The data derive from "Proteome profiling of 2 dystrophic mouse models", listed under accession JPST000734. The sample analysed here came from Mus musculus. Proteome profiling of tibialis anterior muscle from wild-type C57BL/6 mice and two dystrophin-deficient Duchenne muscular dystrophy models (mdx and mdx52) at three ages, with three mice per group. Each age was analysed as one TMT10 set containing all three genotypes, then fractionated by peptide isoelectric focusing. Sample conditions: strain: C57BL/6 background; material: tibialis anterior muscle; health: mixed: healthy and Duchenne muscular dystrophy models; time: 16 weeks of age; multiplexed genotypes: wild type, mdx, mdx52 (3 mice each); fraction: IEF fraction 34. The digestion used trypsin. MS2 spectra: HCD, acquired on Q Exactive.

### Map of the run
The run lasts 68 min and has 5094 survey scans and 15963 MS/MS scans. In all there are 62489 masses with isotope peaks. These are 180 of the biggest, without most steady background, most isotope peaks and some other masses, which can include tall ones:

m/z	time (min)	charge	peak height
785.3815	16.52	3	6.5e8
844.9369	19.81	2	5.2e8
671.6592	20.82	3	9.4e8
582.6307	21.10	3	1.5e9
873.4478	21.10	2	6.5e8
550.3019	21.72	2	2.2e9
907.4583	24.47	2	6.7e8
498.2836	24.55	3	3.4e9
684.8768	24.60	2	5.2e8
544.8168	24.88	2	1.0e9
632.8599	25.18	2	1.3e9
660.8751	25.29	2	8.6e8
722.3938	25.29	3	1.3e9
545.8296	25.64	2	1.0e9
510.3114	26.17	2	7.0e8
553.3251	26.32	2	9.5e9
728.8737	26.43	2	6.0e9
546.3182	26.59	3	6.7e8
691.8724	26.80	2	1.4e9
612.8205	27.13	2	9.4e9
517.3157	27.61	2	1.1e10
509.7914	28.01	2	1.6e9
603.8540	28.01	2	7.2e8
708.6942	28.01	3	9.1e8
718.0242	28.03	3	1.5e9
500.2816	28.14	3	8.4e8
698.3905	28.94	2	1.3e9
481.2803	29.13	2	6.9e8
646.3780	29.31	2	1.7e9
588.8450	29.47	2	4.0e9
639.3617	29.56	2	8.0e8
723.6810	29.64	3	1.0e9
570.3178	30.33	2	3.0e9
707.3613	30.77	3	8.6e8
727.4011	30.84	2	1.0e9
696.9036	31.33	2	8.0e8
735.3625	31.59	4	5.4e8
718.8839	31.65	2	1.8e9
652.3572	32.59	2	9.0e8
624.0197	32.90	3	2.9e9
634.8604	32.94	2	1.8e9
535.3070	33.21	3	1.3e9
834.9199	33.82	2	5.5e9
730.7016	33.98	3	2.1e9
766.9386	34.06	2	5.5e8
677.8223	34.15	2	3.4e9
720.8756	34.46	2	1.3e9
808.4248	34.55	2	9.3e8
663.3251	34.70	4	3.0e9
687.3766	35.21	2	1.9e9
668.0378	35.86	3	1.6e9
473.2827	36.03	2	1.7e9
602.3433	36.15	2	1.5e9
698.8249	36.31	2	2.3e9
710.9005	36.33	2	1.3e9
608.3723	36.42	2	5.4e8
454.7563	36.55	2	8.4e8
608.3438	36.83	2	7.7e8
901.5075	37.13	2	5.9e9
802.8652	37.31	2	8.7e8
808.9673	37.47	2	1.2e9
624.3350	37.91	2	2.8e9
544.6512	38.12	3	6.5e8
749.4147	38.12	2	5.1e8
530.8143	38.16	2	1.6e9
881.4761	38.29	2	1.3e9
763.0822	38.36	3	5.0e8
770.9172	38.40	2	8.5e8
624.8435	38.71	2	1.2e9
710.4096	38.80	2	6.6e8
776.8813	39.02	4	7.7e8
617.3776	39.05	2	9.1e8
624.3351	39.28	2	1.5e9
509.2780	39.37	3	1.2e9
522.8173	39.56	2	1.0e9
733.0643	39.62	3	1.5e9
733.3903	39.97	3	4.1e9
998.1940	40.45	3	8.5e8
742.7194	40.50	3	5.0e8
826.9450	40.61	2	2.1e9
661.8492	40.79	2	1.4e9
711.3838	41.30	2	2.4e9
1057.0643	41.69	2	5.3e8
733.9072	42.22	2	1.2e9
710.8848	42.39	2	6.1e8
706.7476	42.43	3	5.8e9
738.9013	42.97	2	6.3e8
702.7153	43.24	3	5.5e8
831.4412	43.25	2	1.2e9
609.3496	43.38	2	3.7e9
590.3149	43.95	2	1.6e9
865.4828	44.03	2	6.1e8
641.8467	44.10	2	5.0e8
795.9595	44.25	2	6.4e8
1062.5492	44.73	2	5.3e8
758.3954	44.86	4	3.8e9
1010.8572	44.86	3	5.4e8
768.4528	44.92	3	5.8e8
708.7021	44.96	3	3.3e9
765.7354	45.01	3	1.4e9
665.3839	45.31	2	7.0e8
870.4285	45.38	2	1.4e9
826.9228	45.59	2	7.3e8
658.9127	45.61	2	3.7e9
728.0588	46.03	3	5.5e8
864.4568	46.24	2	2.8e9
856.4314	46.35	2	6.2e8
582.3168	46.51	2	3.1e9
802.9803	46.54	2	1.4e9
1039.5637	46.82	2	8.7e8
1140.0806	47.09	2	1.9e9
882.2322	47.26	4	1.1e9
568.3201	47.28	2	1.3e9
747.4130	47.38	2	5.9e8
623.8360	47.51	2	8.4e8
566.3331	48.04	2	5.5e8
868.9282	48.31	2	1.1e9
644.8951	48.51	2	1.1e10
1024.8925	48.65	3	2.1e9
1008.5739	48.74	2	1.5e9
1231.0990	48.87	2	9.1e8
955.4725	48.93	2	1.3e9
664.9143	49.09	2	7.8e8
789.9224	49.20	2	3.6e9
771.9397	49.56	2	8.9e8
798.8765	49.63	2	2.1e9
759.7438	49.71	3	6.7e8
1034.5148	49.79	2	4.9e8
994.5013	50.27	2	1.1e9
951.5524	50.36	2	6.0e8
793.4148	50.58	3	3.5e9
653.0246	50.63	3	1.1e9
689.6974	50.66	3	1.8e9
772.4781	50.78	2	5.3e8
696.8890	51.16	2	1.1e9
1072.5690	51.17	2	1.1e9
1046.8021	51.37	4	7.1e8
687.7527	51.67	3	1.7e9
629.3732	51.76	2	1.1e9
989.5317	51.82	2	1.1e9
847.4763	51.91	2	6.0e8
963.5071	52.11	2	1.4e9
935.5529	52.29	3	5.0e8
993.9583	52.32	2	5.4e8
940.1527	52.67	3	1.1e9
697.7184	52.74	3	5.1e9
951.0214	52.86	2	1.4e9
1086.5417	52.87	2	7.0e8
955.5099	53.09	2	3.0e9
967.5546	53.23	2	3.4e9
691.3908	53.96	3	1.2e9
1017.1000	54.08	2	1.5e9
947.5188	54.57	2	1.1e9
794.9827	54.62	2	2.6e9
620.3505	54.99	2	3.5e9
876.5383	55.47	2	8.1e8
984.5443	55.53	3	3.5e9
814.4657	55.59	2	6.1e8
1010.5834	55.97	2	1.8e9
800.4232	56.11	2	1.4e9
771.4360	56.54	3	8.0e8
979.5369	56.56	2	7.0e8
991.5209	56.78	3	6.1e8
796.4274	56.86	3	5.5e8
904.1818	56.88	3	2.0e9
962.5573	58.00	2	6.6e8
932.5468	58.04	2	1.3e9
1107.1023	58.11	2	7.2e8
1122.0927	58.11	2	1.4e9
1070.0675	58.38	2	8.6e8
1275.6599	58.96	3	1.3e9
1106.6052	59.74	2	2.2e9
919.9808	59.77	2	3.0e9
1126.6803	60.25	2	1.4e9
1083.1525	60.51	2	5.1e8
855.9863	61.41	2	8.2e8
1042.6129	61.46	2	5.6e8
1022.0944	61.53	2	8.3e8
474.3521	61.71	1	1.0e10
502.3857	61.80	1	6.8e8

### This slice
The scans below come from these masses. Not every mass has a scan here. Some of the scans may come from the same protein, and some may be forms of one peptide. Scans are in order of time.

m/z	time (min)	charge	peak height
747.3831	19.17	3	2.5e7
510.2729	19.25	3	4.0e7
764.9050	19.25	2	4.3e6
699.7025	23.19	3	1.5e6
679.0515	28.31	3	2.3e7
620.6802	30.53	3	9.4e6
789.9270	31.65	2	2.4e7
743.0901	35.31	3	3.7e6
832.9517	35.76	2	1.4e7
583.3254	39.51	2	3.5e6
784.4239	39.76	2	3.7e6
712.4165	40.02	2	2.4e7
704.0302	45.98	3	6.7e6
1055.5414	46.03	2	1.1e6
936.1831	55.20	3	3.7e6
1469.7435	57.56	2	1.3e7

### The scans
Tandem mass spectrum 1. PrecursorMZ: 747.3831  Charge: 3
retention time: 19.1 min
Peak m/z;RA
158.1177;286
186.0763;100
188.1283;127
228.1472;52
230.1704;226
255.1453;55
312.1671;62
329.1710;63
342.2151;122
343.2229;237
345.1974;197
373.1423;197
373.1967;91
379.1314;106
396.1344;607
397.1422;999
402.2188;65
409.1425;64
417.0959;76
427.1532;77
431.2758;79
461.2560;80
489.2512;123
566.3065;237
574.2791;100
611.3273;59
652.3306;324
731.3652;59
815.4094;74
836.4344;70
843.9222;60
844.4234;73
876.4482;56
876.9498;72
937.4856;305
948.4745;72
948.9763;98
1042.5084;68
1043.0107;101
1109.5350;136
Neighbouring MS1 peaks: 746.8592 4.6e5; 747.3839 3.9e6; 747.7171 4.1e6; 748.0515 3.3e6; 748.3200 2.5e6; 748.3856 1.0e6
Leading candidate: (+229.16)-DGSP(+15.99)GK(+229.16)DGDTGPAGPQGPR
Match probability: 70%
Other possibilities: another sequence or form (prob. 30%)
From: Collagen, type XXII, alpha 1 (Col22a1, E9Q7P1), if the peptide is right
Ion assignments: 652.3306 (b(9)++) | 937.4856 (y(10)+) | 566.3065 (b(7)++) | 230.1704 (whole tag) | 345.1974 (b(1)+) | 1109.5350 (y(12)+) | 489.2512 (b(3)+) | 948.9763 (y(18)++ 13C) | 461.2560 (a(3)+) | 815.4094 (b(13)++) | 844.4234 (b(14)++ 13C) | 876.9498 (y(16)++ 13C) | 948.4745 (y(18)++) | 836.4344 (y(9)+) | 402.2188 (b(2)+) | 312.1671 (y(3)-NH3+) | 843.9222 (b(14)++) | 731.3652 (b(11)++) | 611.3273 (y(6)+) | 876.4482 (y(16)++) | 255.1453 (y(2)-NH3+)

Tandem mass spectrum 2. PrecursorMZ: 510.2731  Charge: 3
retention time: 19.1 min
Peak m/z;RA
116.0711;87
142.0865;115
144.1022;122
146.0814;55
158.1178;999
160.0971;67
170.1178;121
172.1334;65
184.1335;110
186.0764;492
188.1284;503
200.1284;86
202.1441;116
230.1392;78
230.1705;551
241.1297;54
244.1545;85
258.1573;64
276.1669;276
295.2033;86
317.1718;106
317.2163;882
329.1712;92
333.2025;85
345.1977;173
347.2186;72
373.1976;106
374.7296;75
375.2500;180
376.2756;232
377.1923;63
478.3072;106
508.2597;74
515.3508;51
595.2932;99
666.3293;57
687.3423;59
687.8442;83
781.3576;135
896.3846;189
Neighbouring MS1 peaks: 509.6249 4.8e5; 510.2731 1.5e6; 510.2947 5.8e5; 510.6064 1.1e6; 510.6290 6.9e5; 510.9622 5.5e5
Leading candidate: (+229.16)-DYSADDTRK(+229.16)
Match probability: 99%
From: Dystrophin (Dmd, P11531)
Ion assignments: 317.2163 (y(3)++) | 230.1705 (whole tag) | 376.2756 (y(1)+) | 896.3846 (b(6)+) | 345.1977 (b(1)+) | 781.3576 (b(5)+) | 595.2932 (b(3)+) | 374.7296 (y(4)++) | 508.2597 (b(2)+) | 666.3293 (b(4)+) | 515.3508 (y(2)-NH3+)

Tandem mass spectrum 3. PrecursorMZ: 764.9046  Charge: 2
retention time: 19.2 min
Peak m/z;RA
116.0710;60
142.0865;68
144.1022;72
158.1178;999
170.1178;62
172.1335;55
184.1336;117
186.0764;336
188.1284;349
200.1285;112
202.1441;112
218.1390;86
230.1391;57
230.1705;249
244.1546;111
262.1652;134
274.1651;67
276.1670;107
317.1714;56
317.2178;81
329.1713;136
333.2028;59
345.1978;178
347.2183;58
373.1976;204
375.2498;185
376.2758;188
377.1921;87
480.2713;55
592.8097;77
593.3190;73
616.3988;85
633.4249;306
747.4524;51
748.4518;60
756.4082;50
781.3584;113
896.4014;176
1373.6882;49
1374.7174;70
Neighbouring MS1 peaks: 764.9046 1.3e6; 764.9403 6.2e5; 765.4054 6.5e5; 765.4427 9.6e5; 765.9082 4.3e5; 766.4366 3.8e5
Same neutral mass as scan 2, at another charge and at about the same time. Recurring here: scan 2's b(1)+, b(5)+ and y(1)+.
Leading candidate: (+229.16)-DYSADDTRK(+229.16)
Match probability: 99%
From: Dystrophin (Dmd, P11531)
Ion assignments: 633.4249 (y(3)+) | 230.1705 (whole tag) | 376.2758 (y(1)+) | 345.1978 (b(1)+) | 781.3584 (b(5)+) | 616.3988 (y(3)-NH3+) | 592.8097 (y(8)++) | 748.4518 (y(4)+) | 480.2713 (a(2)+)

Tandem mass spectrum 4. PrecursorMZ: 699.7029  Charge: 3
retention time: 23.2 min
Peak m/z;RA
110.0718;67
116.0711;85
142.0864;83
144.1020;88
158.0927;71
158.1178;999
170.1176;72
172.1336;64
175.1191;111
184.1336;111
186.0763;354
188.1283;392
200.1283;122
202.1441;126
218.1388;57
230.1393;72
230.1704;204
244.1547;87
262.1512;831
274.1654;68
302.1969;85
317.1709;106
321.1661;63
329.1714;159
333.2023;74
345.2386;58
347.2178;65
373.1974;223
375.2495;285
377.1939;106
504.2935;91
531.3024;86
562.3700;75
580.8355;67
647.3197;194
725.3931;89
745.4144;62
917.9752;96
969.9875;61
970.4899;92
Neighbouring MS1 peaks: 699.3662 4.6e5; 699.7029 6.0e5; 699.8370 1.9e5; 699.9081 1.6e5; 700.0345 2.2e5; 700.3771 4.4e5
Leading candidate: (+229.16)-SSQDGK(+229.16)VTVETEDSR picked at isotope +1
Match probability: 85%
Other possibilities: another sequence or form (prob. 15%)
From: Myosin-3 (Myh3, P13541)
Ion assignments: 262.1512 (y(2)+) | 230.1704 (whole tag) | 647.3197 (b(4)+) | 175.1191 (y(1)+) | 917.9752 (b(13)++) | 504.2935 (a(3)+) | 725.3931 (y(11)++) | 531.3024 (b(6)++) | 158.0927 (y(1)-NH3+) | 580.8355 (b(7)++) | 745.4144 (b(10)++)

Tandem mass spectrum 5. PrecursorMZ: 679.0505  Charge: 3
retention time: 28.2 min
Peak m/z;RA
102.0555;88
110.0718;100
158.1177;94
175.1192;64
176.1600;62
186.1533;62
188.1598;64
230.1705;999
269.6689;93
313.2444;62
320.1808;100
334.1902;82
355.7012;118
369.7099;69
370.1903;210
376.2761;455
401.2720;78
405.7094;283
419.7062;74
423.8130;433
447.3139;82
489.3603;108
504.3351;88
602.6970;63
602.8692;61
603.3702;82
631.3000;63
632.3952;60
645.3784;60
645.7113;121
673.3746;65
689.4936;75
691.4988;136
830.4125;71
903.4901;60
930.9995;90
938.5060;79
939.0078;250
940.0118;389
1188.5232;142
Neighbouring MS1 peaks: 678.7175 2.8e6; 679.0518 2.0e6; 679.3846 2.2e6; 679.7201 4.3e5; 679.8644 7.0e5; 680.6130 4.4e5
Leading candidate: (+229.16)-EENK(+100.02)GGEDK(+229.16)LK(+229.16) picked at isotope +1
Match probability: 40%
Other possibilities: another sequence or form (prob. 60%)
From: 14-3-3 protein epsilon (Ywhae, P62259), if the peptide is right
Ion assignments: 230.1705 (whole tag) | 376.2761 (y(1)+) | 423.8130 (y(3)++) | 1188.5232 (b(8)+) | 489.3603 (y(2)+) | 102.0555 (imm. E) | 603.3702 (y(7)++ 13C) | 830.4125 (b(4)+) | 602.8692 (y(7)++)

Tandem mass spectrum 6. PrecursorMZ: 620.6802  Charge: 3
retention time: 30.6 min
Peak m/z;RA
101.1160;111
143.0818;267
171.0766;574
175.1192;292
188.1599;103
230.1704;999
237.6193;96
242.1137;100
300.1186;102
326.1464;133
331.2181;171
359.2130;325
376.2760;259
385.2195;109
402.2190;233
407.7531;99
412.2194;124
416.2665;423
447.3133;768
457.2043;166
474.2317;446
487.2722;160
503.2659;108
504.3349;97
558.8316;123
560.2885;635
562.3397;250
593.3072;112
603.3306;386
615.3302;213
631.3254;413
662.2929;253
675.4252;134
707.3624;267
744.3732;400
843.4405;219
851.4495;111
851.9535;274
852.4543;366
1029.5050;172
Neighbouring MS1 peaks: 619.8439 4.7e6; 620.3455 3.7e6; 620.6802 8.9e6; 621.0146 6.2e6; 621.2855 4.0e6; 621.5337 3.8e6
Leading candidate: (+229.16)-EQQEVADRLDAK(+229.16)
Match probability: 99%
From: Serine hydrolase RBBP9 (Rbbp9, O88851)
Ion assignments: 230.1704 (whole tag) | 447.3133 (y(2)+) | 416.2665 (y(5)++) | 744.3732 (b(4)+) | 359.2130 (b(1)+) | 707.3624 (b(10)++) | 376.2760 (y(1)+) | 562.3397 (y(3)+) | 843.4405 (b(5)+) | 615.3302 (b(3)+) | 1029.5050 (b(7)+) | 331.2181 (a(1)+) | 487.2722 (b(2)+) | 675.4252 (y(4)+) | 558.8316 (y(8)++) | 593.3072 (b(8)++) | 385.2195 (internal DRL) | 407.7531 (y(5)-NH3++)

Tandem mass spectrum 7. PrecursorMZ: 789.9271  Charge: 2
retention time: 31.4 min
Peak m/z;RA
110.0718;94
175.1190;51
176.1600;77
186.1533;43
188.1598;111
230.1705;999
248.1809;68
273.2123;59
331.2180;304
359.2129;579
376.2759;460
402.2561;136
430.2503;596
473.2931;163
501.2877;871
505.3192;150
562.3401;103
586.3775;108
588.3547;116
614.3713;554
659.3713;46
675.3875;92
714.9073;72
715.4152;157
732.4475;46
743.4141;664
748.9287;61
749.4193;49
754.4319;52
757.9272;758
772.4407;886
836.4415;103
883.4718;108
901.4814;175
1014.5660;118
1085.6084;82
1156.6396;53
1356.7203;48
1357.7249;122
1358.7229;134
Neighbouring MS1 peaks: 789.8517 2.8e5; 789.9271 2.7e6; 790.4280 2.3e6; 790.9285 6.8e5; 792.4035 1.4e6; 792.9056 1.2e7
Leading candidate: (+229.16)-EAALEPSM(+15.99)EK(+229.16)
Match probability: 99%
From: Growth hormone-inducible transmembrane protein (Ghitm, Q91VC9)
Ion assignments: 230.1705 (whole tag) | 772.4407 (y(5)-CH4SO+) | 501.2877 (b(3)+) | 757.9272 (prec-CH4SO++) | 743.4141 (b(5)+) | 430.2503 (b(2)+) | 359.2129 (b(1)+) | 614.3713 (b(4)+) | 376.2759 (y(1)+) | 331.2180 (a(1)+) | 901.4814 (y(6)-CH4SO+) | 473.2931 (a(3)+) | 715.4152 (a(5)+) | 505.3192 (y(2)+) | 402.2561 (a(2)+) | 1014.5660 (y(7)-CH4SO+) | 588.3547 (y(3)-CH4SO+) | 586.3775 (a(4)+) | 836.4415 (y(5)+) | 675.3875 (y(4)-CH4SO+) | 1085.6084 (y(8)-CH4SO+) | 1156.6396 (y(9)-CH4SO+)

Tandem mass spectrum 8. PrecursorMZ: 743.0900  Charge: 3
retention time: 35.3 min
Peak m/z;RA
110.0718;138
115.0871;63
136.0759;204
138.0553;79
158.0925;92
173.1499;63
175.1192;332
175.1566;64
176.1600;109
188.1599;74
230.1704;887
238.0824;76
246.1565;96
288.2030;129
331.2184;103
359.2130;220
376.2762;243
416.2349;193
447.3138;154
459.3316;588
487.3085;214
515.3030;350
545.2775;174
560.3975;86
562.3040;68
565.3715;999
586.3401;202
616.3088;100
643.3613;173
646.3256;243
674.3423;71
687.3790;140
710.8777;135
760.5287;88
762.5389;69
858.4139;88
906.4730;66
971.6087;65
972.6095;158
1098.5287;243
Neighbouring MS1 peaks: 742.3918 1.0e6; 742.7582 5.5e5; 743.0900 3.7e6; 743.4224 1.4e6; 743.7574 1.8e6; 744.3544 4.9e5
Leading candidate: (+229.16)-EGVAGPEGGDPDK(+229.16)LAK(+229.16)
Match probability: 99%
From: Uncharacterized protein C4orf54 homolog (E0CYV9)
Ion assignments: 565.3715 (y(6)++) | 230.1704 (whole tag) | 459.3316 (y(4)++) | 515.3030 (b(3)+) | 376.2762 (y(1)+) | 1098.5287 (b(10)+) | 359.2130 (b(1)+) | 487.3085 (a(3)+) | 586.3401 (b(4)+) | 416.2349 (b(2)+) | 643.3613 (b(5)+) | 447.3138 (y(2)+) | 331.2184 (a(1)+) | 560.3975 (y(3)+)

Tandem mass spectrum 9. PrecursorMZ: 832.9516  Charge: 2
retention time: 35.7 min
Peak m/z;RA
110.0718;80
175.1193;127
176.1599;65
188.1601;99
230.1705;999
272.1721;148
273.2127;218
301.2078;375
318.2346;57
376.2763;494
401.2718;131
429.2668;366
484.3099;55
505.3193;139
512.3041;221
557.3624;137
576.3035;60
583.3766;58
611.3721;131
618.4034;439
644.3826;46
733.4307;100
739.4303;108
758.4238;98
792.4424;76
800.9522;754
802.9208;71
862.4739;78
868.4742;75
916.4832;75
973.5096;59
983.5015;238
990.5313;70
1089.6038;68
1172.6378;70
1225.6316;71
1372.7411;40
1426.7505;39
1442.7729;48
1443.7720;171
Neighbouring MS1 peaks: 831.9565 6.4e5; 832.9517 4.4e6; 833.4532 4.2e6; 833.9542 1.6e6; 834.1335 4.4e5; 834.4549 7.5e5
Leading candidate: (+229.16)-AQM(+15.99)VQEDLEK(+229.16)
Match probability: 99%
From: Moesin (Msn, P26041)
Ion assignments: 230.1705 (whole tag) | 800.9522 (prec-CH4SO++) | 376.2763 (y(1)+) | 618.4034 (y(3)+) | 301.2078 (b(1)+) | 429.2668 (b(2)+) | 983.5015 (b(7)-CH4SO+) | 512.3041 (b(3)-CH4SO+) | 273.2127 (a(1)+) | 505.3193 (y(2)+) | 611.3721 (b(4)-CH4SO+) | 401.2718 (a(2)+) | 739.4303 (b(5)-CH4SO+) | 733.4307 (y(4)+) | 862.4739 (y(5)+) | 868.4742 (b(6)-CH4SO+) | 1225.6316 (b(9)-CH4SO+) | 990.5313 (y(6)+) | 1172.6378 (y(8)-CH4SO+) | 1089.6038 (y(7)+) | 576.3035 (b(3)+) | 973.5096 (y(6)-NH3+)

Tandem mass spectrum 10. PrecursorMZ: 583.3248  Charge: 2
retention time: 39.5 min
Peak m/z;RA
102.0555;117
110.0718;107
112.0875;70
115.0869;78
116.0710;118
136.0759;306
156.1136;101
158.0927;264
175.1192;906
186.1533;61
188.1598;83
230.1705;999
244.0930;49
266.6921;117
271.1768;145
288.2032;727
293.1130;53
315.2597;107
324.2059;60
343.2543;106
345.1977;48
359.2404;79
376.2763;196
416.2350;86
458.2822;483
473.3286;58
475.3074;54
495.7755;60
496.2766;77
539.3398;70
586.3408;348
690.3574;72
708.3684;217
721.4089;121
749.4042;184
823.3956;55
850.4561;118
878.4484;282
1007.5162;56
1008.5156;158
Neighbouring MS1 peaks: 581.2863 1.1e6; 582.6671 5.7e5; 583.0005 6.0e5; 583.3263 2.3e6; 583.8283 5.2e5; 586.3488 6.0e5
Leading candidate: (+229.16)-IDQYELR
Match probability: 85%
Other possibilities: (+229.16)-LDQYEIR (prob. 15%)
Mass alone cannot separate the I and L versions.
From: Beta-taxilin (Txlnb, Q8VBT1) (or a close relative)
Ion assignments (first sequence): 230.1705 (whole tag) | 175.1192 (y(1)+) | 288.2032 (y(2)+) | 458.2822 (b(2)+) | 586.3408 (b(3)+) | 136.0759 (imm. Y) | 878.4484 (b(5)+) | 158.0927 (y(1)-NH3+) | 708.3684 (y(5)+) | 749.4042 (b(4)+) | 271.1768 (y(2)-NH3+) | 721.4089 (a(4)+) | 850.4561 (a(5)+) | 102.0555 (imm. E) | 315.2597 (a(1)+) | 343.2543 (b(1)+) | 690.3574 (y(5)-H2O+) | 112.0875 (imm. R-NH3) | 823.3956 (y(6)+) | 293.1130 (internal YE) | 244.0930 (internal DQ)

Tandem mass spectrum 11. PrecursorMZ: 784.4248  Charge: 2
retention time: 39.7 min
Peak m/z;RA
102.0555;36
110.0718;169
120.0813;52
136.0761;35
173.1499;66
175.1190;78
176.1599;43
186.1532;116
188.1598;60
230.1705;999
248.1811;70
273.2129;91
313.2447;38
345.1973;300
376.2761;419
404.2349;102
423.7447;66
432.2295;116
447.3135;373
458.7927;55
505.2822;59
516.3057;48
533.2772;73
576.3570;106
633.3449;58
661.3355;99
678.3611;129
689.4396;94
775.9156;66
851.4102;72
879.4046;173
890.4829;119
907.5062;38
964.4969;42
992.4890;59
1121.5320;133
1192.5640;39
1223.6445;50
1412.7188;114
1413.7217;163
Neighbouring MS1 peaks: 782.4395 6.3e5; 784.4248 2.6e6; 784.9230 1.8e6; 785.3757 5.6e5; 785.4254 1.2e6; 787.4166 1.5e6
Leading candidate: (+229.16)-DSTQW(+31.99)LEAK(+229.16)
Match probability: 90%
From: Dystrophin (Dmd, P11531)
Ion assignments: 230.1705 (whole tag) | 376.2761 (y(1)+) | 447.3135 (y(2)+) | 345.1973 (b(1)+) | 879.4046 (b(5)+) | 1121.5320 (b(7)+) | 890.4829 (y(5)-NH3+) | 432.2295 (b(2)+) | 576.3570 (y(3)+) | 404.2349 (a(2)+) | 661.3355 (b(4)+) | 689.4396 (y(4)+) | 533.2772 (b(3)+) | 851.4102 (a(5)+) | 775.9156 (prec-NH3++) | 992.4890 (b(6)+) | 505.2822 (a(3)+) | 633.3449 (a(4)+) | 1223.6445 (y(8)+) | 964.4969 (a(6)+) | 1192.5640 (b(8)+) | 907.5062 (y(5)+) | 102.0555 (imm. E)

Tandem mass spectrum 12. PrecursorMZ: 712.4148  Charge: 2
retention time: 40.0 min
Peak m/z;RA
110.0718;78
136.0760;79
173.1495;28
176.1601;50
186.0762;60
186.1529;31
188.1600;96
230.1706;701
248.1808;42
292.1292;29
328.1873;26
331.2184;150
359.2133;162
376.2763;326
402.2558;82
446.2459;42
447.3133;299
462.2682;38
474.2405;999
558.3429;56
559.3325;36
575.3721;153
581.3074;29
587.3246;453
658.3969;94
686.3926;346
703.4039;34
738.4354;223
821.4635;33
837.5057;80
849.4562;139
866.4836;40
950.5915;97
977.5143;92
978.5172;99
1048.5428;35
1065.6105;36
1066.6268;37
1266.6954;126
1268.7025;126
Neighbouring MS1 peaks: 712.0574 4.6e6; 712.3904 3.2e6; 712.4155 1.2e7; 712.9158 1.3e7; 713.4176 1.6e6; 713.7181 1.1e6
Leading candidate: (+229.16)-EDLVYQAK(+229.16)
Match probability: 99%
From: 14-3-3 protein epsilon (Ywhae, P62259)
Ion assignments: 474.2405 (b(2)+) | 230.1706 (whole tag) | 587.3246 (b(3)+) | 686.3926 (b(4)+) | 376.2763 (y(1)+) | 447.3133 (y(2)+) | 738.4354 (y(4)+) | 359.2133 (b(1)+) | 575.3721 (y(3)+) | 331.2184 (a(1)+) | 849.4562 (b(5)+) | 978.5172 (b(6)+ 13C) | 950.5915 (y(6)+) | 658.3969 (a(4)+) | 977.5143 (b(6)+) | 837.5057 (y(5)+) | 136.0760 (imm. Y) | 558.3429 (y(3)-NH3+) | 446.2459 (a(2)+) | 1065.6105 (y(7)+) | 559.3325 (a(3)+) | 1048.5428 (b(7)+) | 703.4039 (prec-H2O++) | 821.4635 (a(5)+) | 292.1292 (internal YQ) | 328.1873 (internal DLV)

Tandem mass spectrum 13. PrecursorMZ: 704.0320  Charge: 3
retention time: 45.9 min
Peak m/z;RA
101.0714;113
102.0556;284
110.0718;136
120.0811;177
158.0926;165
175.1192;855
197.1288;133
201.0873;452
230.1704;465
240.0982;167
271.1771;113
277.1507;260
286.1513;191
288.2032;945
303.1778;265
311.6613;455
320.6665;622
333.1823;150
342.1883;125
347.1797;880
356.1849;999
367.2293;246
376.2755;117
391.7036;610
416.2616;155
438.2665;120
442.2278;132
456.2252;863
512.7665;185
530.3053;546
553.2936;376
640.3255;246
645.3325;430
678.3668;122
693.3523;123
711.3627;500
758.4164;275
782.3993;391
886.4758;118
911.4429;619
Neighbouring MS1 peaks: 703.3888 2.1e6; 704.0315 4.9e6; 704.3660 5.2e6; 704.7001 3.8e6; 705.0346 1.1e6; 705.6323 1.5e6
Leading candidate: (+229.16)-HADSAAELAEQIDNLQR
Match probability: 99%
From: Myosin-3 (Myh3, P13541)
Ion assignments: 356.1849 (b(5)++) | 347.1797 (b(5)-H2O++) | 456.2252 (b(7)++) | 175.1192 (y(1)+) | 320.6665 (b(4)++) | 911.4429 (b(7)+) | 391.7036 (b(6)++) | 530.3053 (y(4)+) | 711.3627 (b(5)+) | 230.1704 (whole tag) | 311.6613 (b(4)-H2O++) | 201.0873 (internal AE) | 645.3325 (y(5)+) | 782.3993 (b(6)+) | 553.2936 (b(3)+) | 102.0556 (imm. E) | 758.4164 (y(6)+) | 303.1778 (y(2)+) | 277.1507 (b(3)++) | 367.2293 (b(1)+) | 640.3255 (b(4)+) | 286.1513 (y(2)-NH3+) | 512.7665 (b(8)++) | 158.0926 (y(1)-NH3+) | 416.2616 (y(3)+) | 110.0718 (imm. H) | 442.2278 (internal LAEQ) | 693.3523 (b(5)-H2O+) | 438.2665 (b(2)+) | 886.4758 (y(7)+) | 101.0714 (imm. Q)

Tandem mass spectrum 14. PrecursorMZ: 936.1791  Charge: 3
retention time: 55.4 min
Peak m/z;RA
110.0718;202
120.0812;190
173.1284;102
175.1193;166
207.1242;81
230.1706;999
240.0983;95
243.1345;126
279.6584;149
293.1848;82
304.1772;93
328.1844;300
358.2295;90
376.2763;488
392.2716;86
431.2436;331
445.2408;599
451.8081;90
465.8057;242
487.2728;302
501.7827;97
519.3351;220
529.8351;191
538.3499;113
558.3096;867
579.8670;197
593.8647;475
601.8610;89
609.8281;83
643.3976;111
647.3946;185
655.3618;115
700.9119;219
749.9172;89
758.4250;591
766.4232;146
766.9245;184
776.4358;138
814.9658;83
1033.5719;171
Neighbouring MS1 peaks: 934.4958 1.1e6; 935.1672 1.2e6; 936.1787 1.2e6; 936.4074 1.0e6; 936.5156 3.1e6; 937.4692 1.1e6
Leading candidate: (+229.16)-SK(+229.16)LE(+14.02)QQVDDLESSLEQEK(+229.16)
Match probability: 40%
Other possibilities: another sequence or form (prob. 60%)
From: Myosin-3 (Myh3, P13541), if the peptide is right
Ion assignments: 230.1706 (whole tag) | 758.4250 (b(9)++) | 376.2763 (y(1)+) | 593.8647 (b(6)++) | 465.8057 (b(4)++) | 700.9119 (b(8)++) | 529.8351 (b(5)++) | 643.3976 (b(7)++) | 749.9172 (b(9)-NH3++) | 814.9658 (b(10)++)

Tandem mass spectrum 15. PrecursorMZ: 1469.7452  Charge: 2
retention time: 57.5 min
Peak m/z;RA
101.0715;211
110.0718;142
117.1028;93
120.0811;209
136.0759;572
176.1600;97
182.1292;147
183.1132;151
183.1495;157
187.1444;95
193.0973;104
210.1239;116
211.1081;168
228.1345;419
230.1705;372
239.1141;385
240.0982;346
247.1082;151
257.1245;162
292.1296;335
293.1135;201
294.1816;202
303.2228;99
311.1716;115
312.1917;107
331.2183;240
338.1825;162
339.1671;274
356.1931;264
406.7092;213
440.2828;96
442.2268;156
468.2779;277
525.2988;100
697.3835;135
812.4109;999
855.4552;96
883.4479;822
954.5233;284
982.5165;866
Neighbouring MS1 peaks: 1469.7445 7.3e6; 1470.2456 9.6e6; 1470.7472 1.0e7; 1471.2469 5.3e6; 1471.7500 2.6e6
Leading candidate: (+229.16)-THTQDAVPLTLGQEFSGYVQQVQY
Match probability: 90%
From: Fumarate hydratase, mitochondrial (Fh, P97807)
Ion assignments: 812.4109 (b(5)+) | 982.5165 (b(7)+) | 883.4479 (b(6)+) | 136.0759 (imm. Y) | 228.1345 (internal VQ) | 239.1141 (internal HT) | 230.1705 (whole tag) | 292.1296 (y(2)-H2O+) | 954.5233 (a(7)+) | 468.2779 (b(2)+) | 356.1931 (internal VQQ) | 331.2183 (b(1)+) | 101.0715 (imm. Q) | 120.0811 (imm. F) | 294.1816 (internal PLT-H2O) | 293.1135 (y(2)-NH3+) | 257.1245 (internal QQ) | 110.0718 (imm. H) | 697.3835 (b(4)+) | 312.1917 (internal PLT) | 303.2228 (a(1)+) | 440.2828 (a(2)+) | 855.4552 (a(6)+)

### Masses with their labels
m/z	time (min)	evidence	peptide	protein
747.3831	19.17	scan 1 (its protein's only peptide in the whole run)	(+229.16)-DGSP(+15.99)GK(+229.16)DGDTGPAGPQGPR (uncertain)	Col22a1, if the peptide is right (rests on one peptide)
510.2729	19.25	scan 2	(+229.16)-DYSADDTRK(+229.16)	Dmd
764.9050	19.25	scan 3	(+229.16)-DYSADDTRK(+229.16)	Dmd
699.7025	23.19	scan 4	(+229.16)-SSQDGK(+229.16)VTVETEDSR picked at isotope +1	Myh3
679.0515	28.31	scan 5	(+229.16)-EENK(+100.02)GGEDK(+229.16)LK(+229.16) picked at isotope +1 (only a guess)	Ywhae, if the peptide is right
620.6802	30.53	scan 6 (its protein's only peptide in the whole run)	(+229.16)-EQQEVADRLDAK(+229.16)	Rbbp9 (rests on one peptide)
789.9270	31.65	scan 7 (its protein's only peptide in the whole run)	(+229.16)-EAALEPSM(+15.99)EK(+229.16)	Ghitm (rests on one peptide)
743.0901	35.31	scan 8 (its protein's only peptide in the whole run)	(+229.16)-EGVAGPEGGDPDK(+229.16)LAK(+229.16)	Uncharacterized protein C4orf54 homolog (E0CYV9) (rests on one peptide)
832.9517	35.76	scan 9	(+229.16)-AQM(+15.99)VQEDLEK(+229.16)	Msn
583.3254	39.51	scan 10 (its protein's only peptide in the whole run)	(+229.16)-IDQYELR	Txlnb (or a close relative) (rests on one peptide)
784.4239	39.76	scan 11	(+229.16)-DSTQW(+31.99)LEAK(+229.16)	Dmd
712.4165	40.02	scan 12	(+229.16)-EDLVYQAK(+229.16)	Ywhae
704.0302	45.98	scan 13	(+229.16)-HADSAAELAEQIDNLQR	Myh3
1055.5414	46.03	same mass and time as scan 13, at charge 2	(+229.16)-HADSAAELAEQIDNLQR	Myh3
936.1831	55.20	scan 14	(+229.16)-SK(+229.16)LE(+14.02)QQVDDLESSLEQEK(+229.16) (only a guess)	Myh3, if the peptide is right
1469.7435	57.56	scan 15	(+229.16)-THTQDAVPLTLGQEFSGYVQQVQY	Fh

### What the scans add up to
- Scans 2, 3 and 11: 2 peptides of Dystrophin (Dmd, P11531). These scans cover residues 2574-2582 and 2643-2651 of its 3678 residues.
- Scans 4 and 13: 2 peptides of Myosin-3 (Myh3, P13541). These scans cover residues 54-68 and 1197-1213 of its 1940 residues. Scan 14 may belong here too.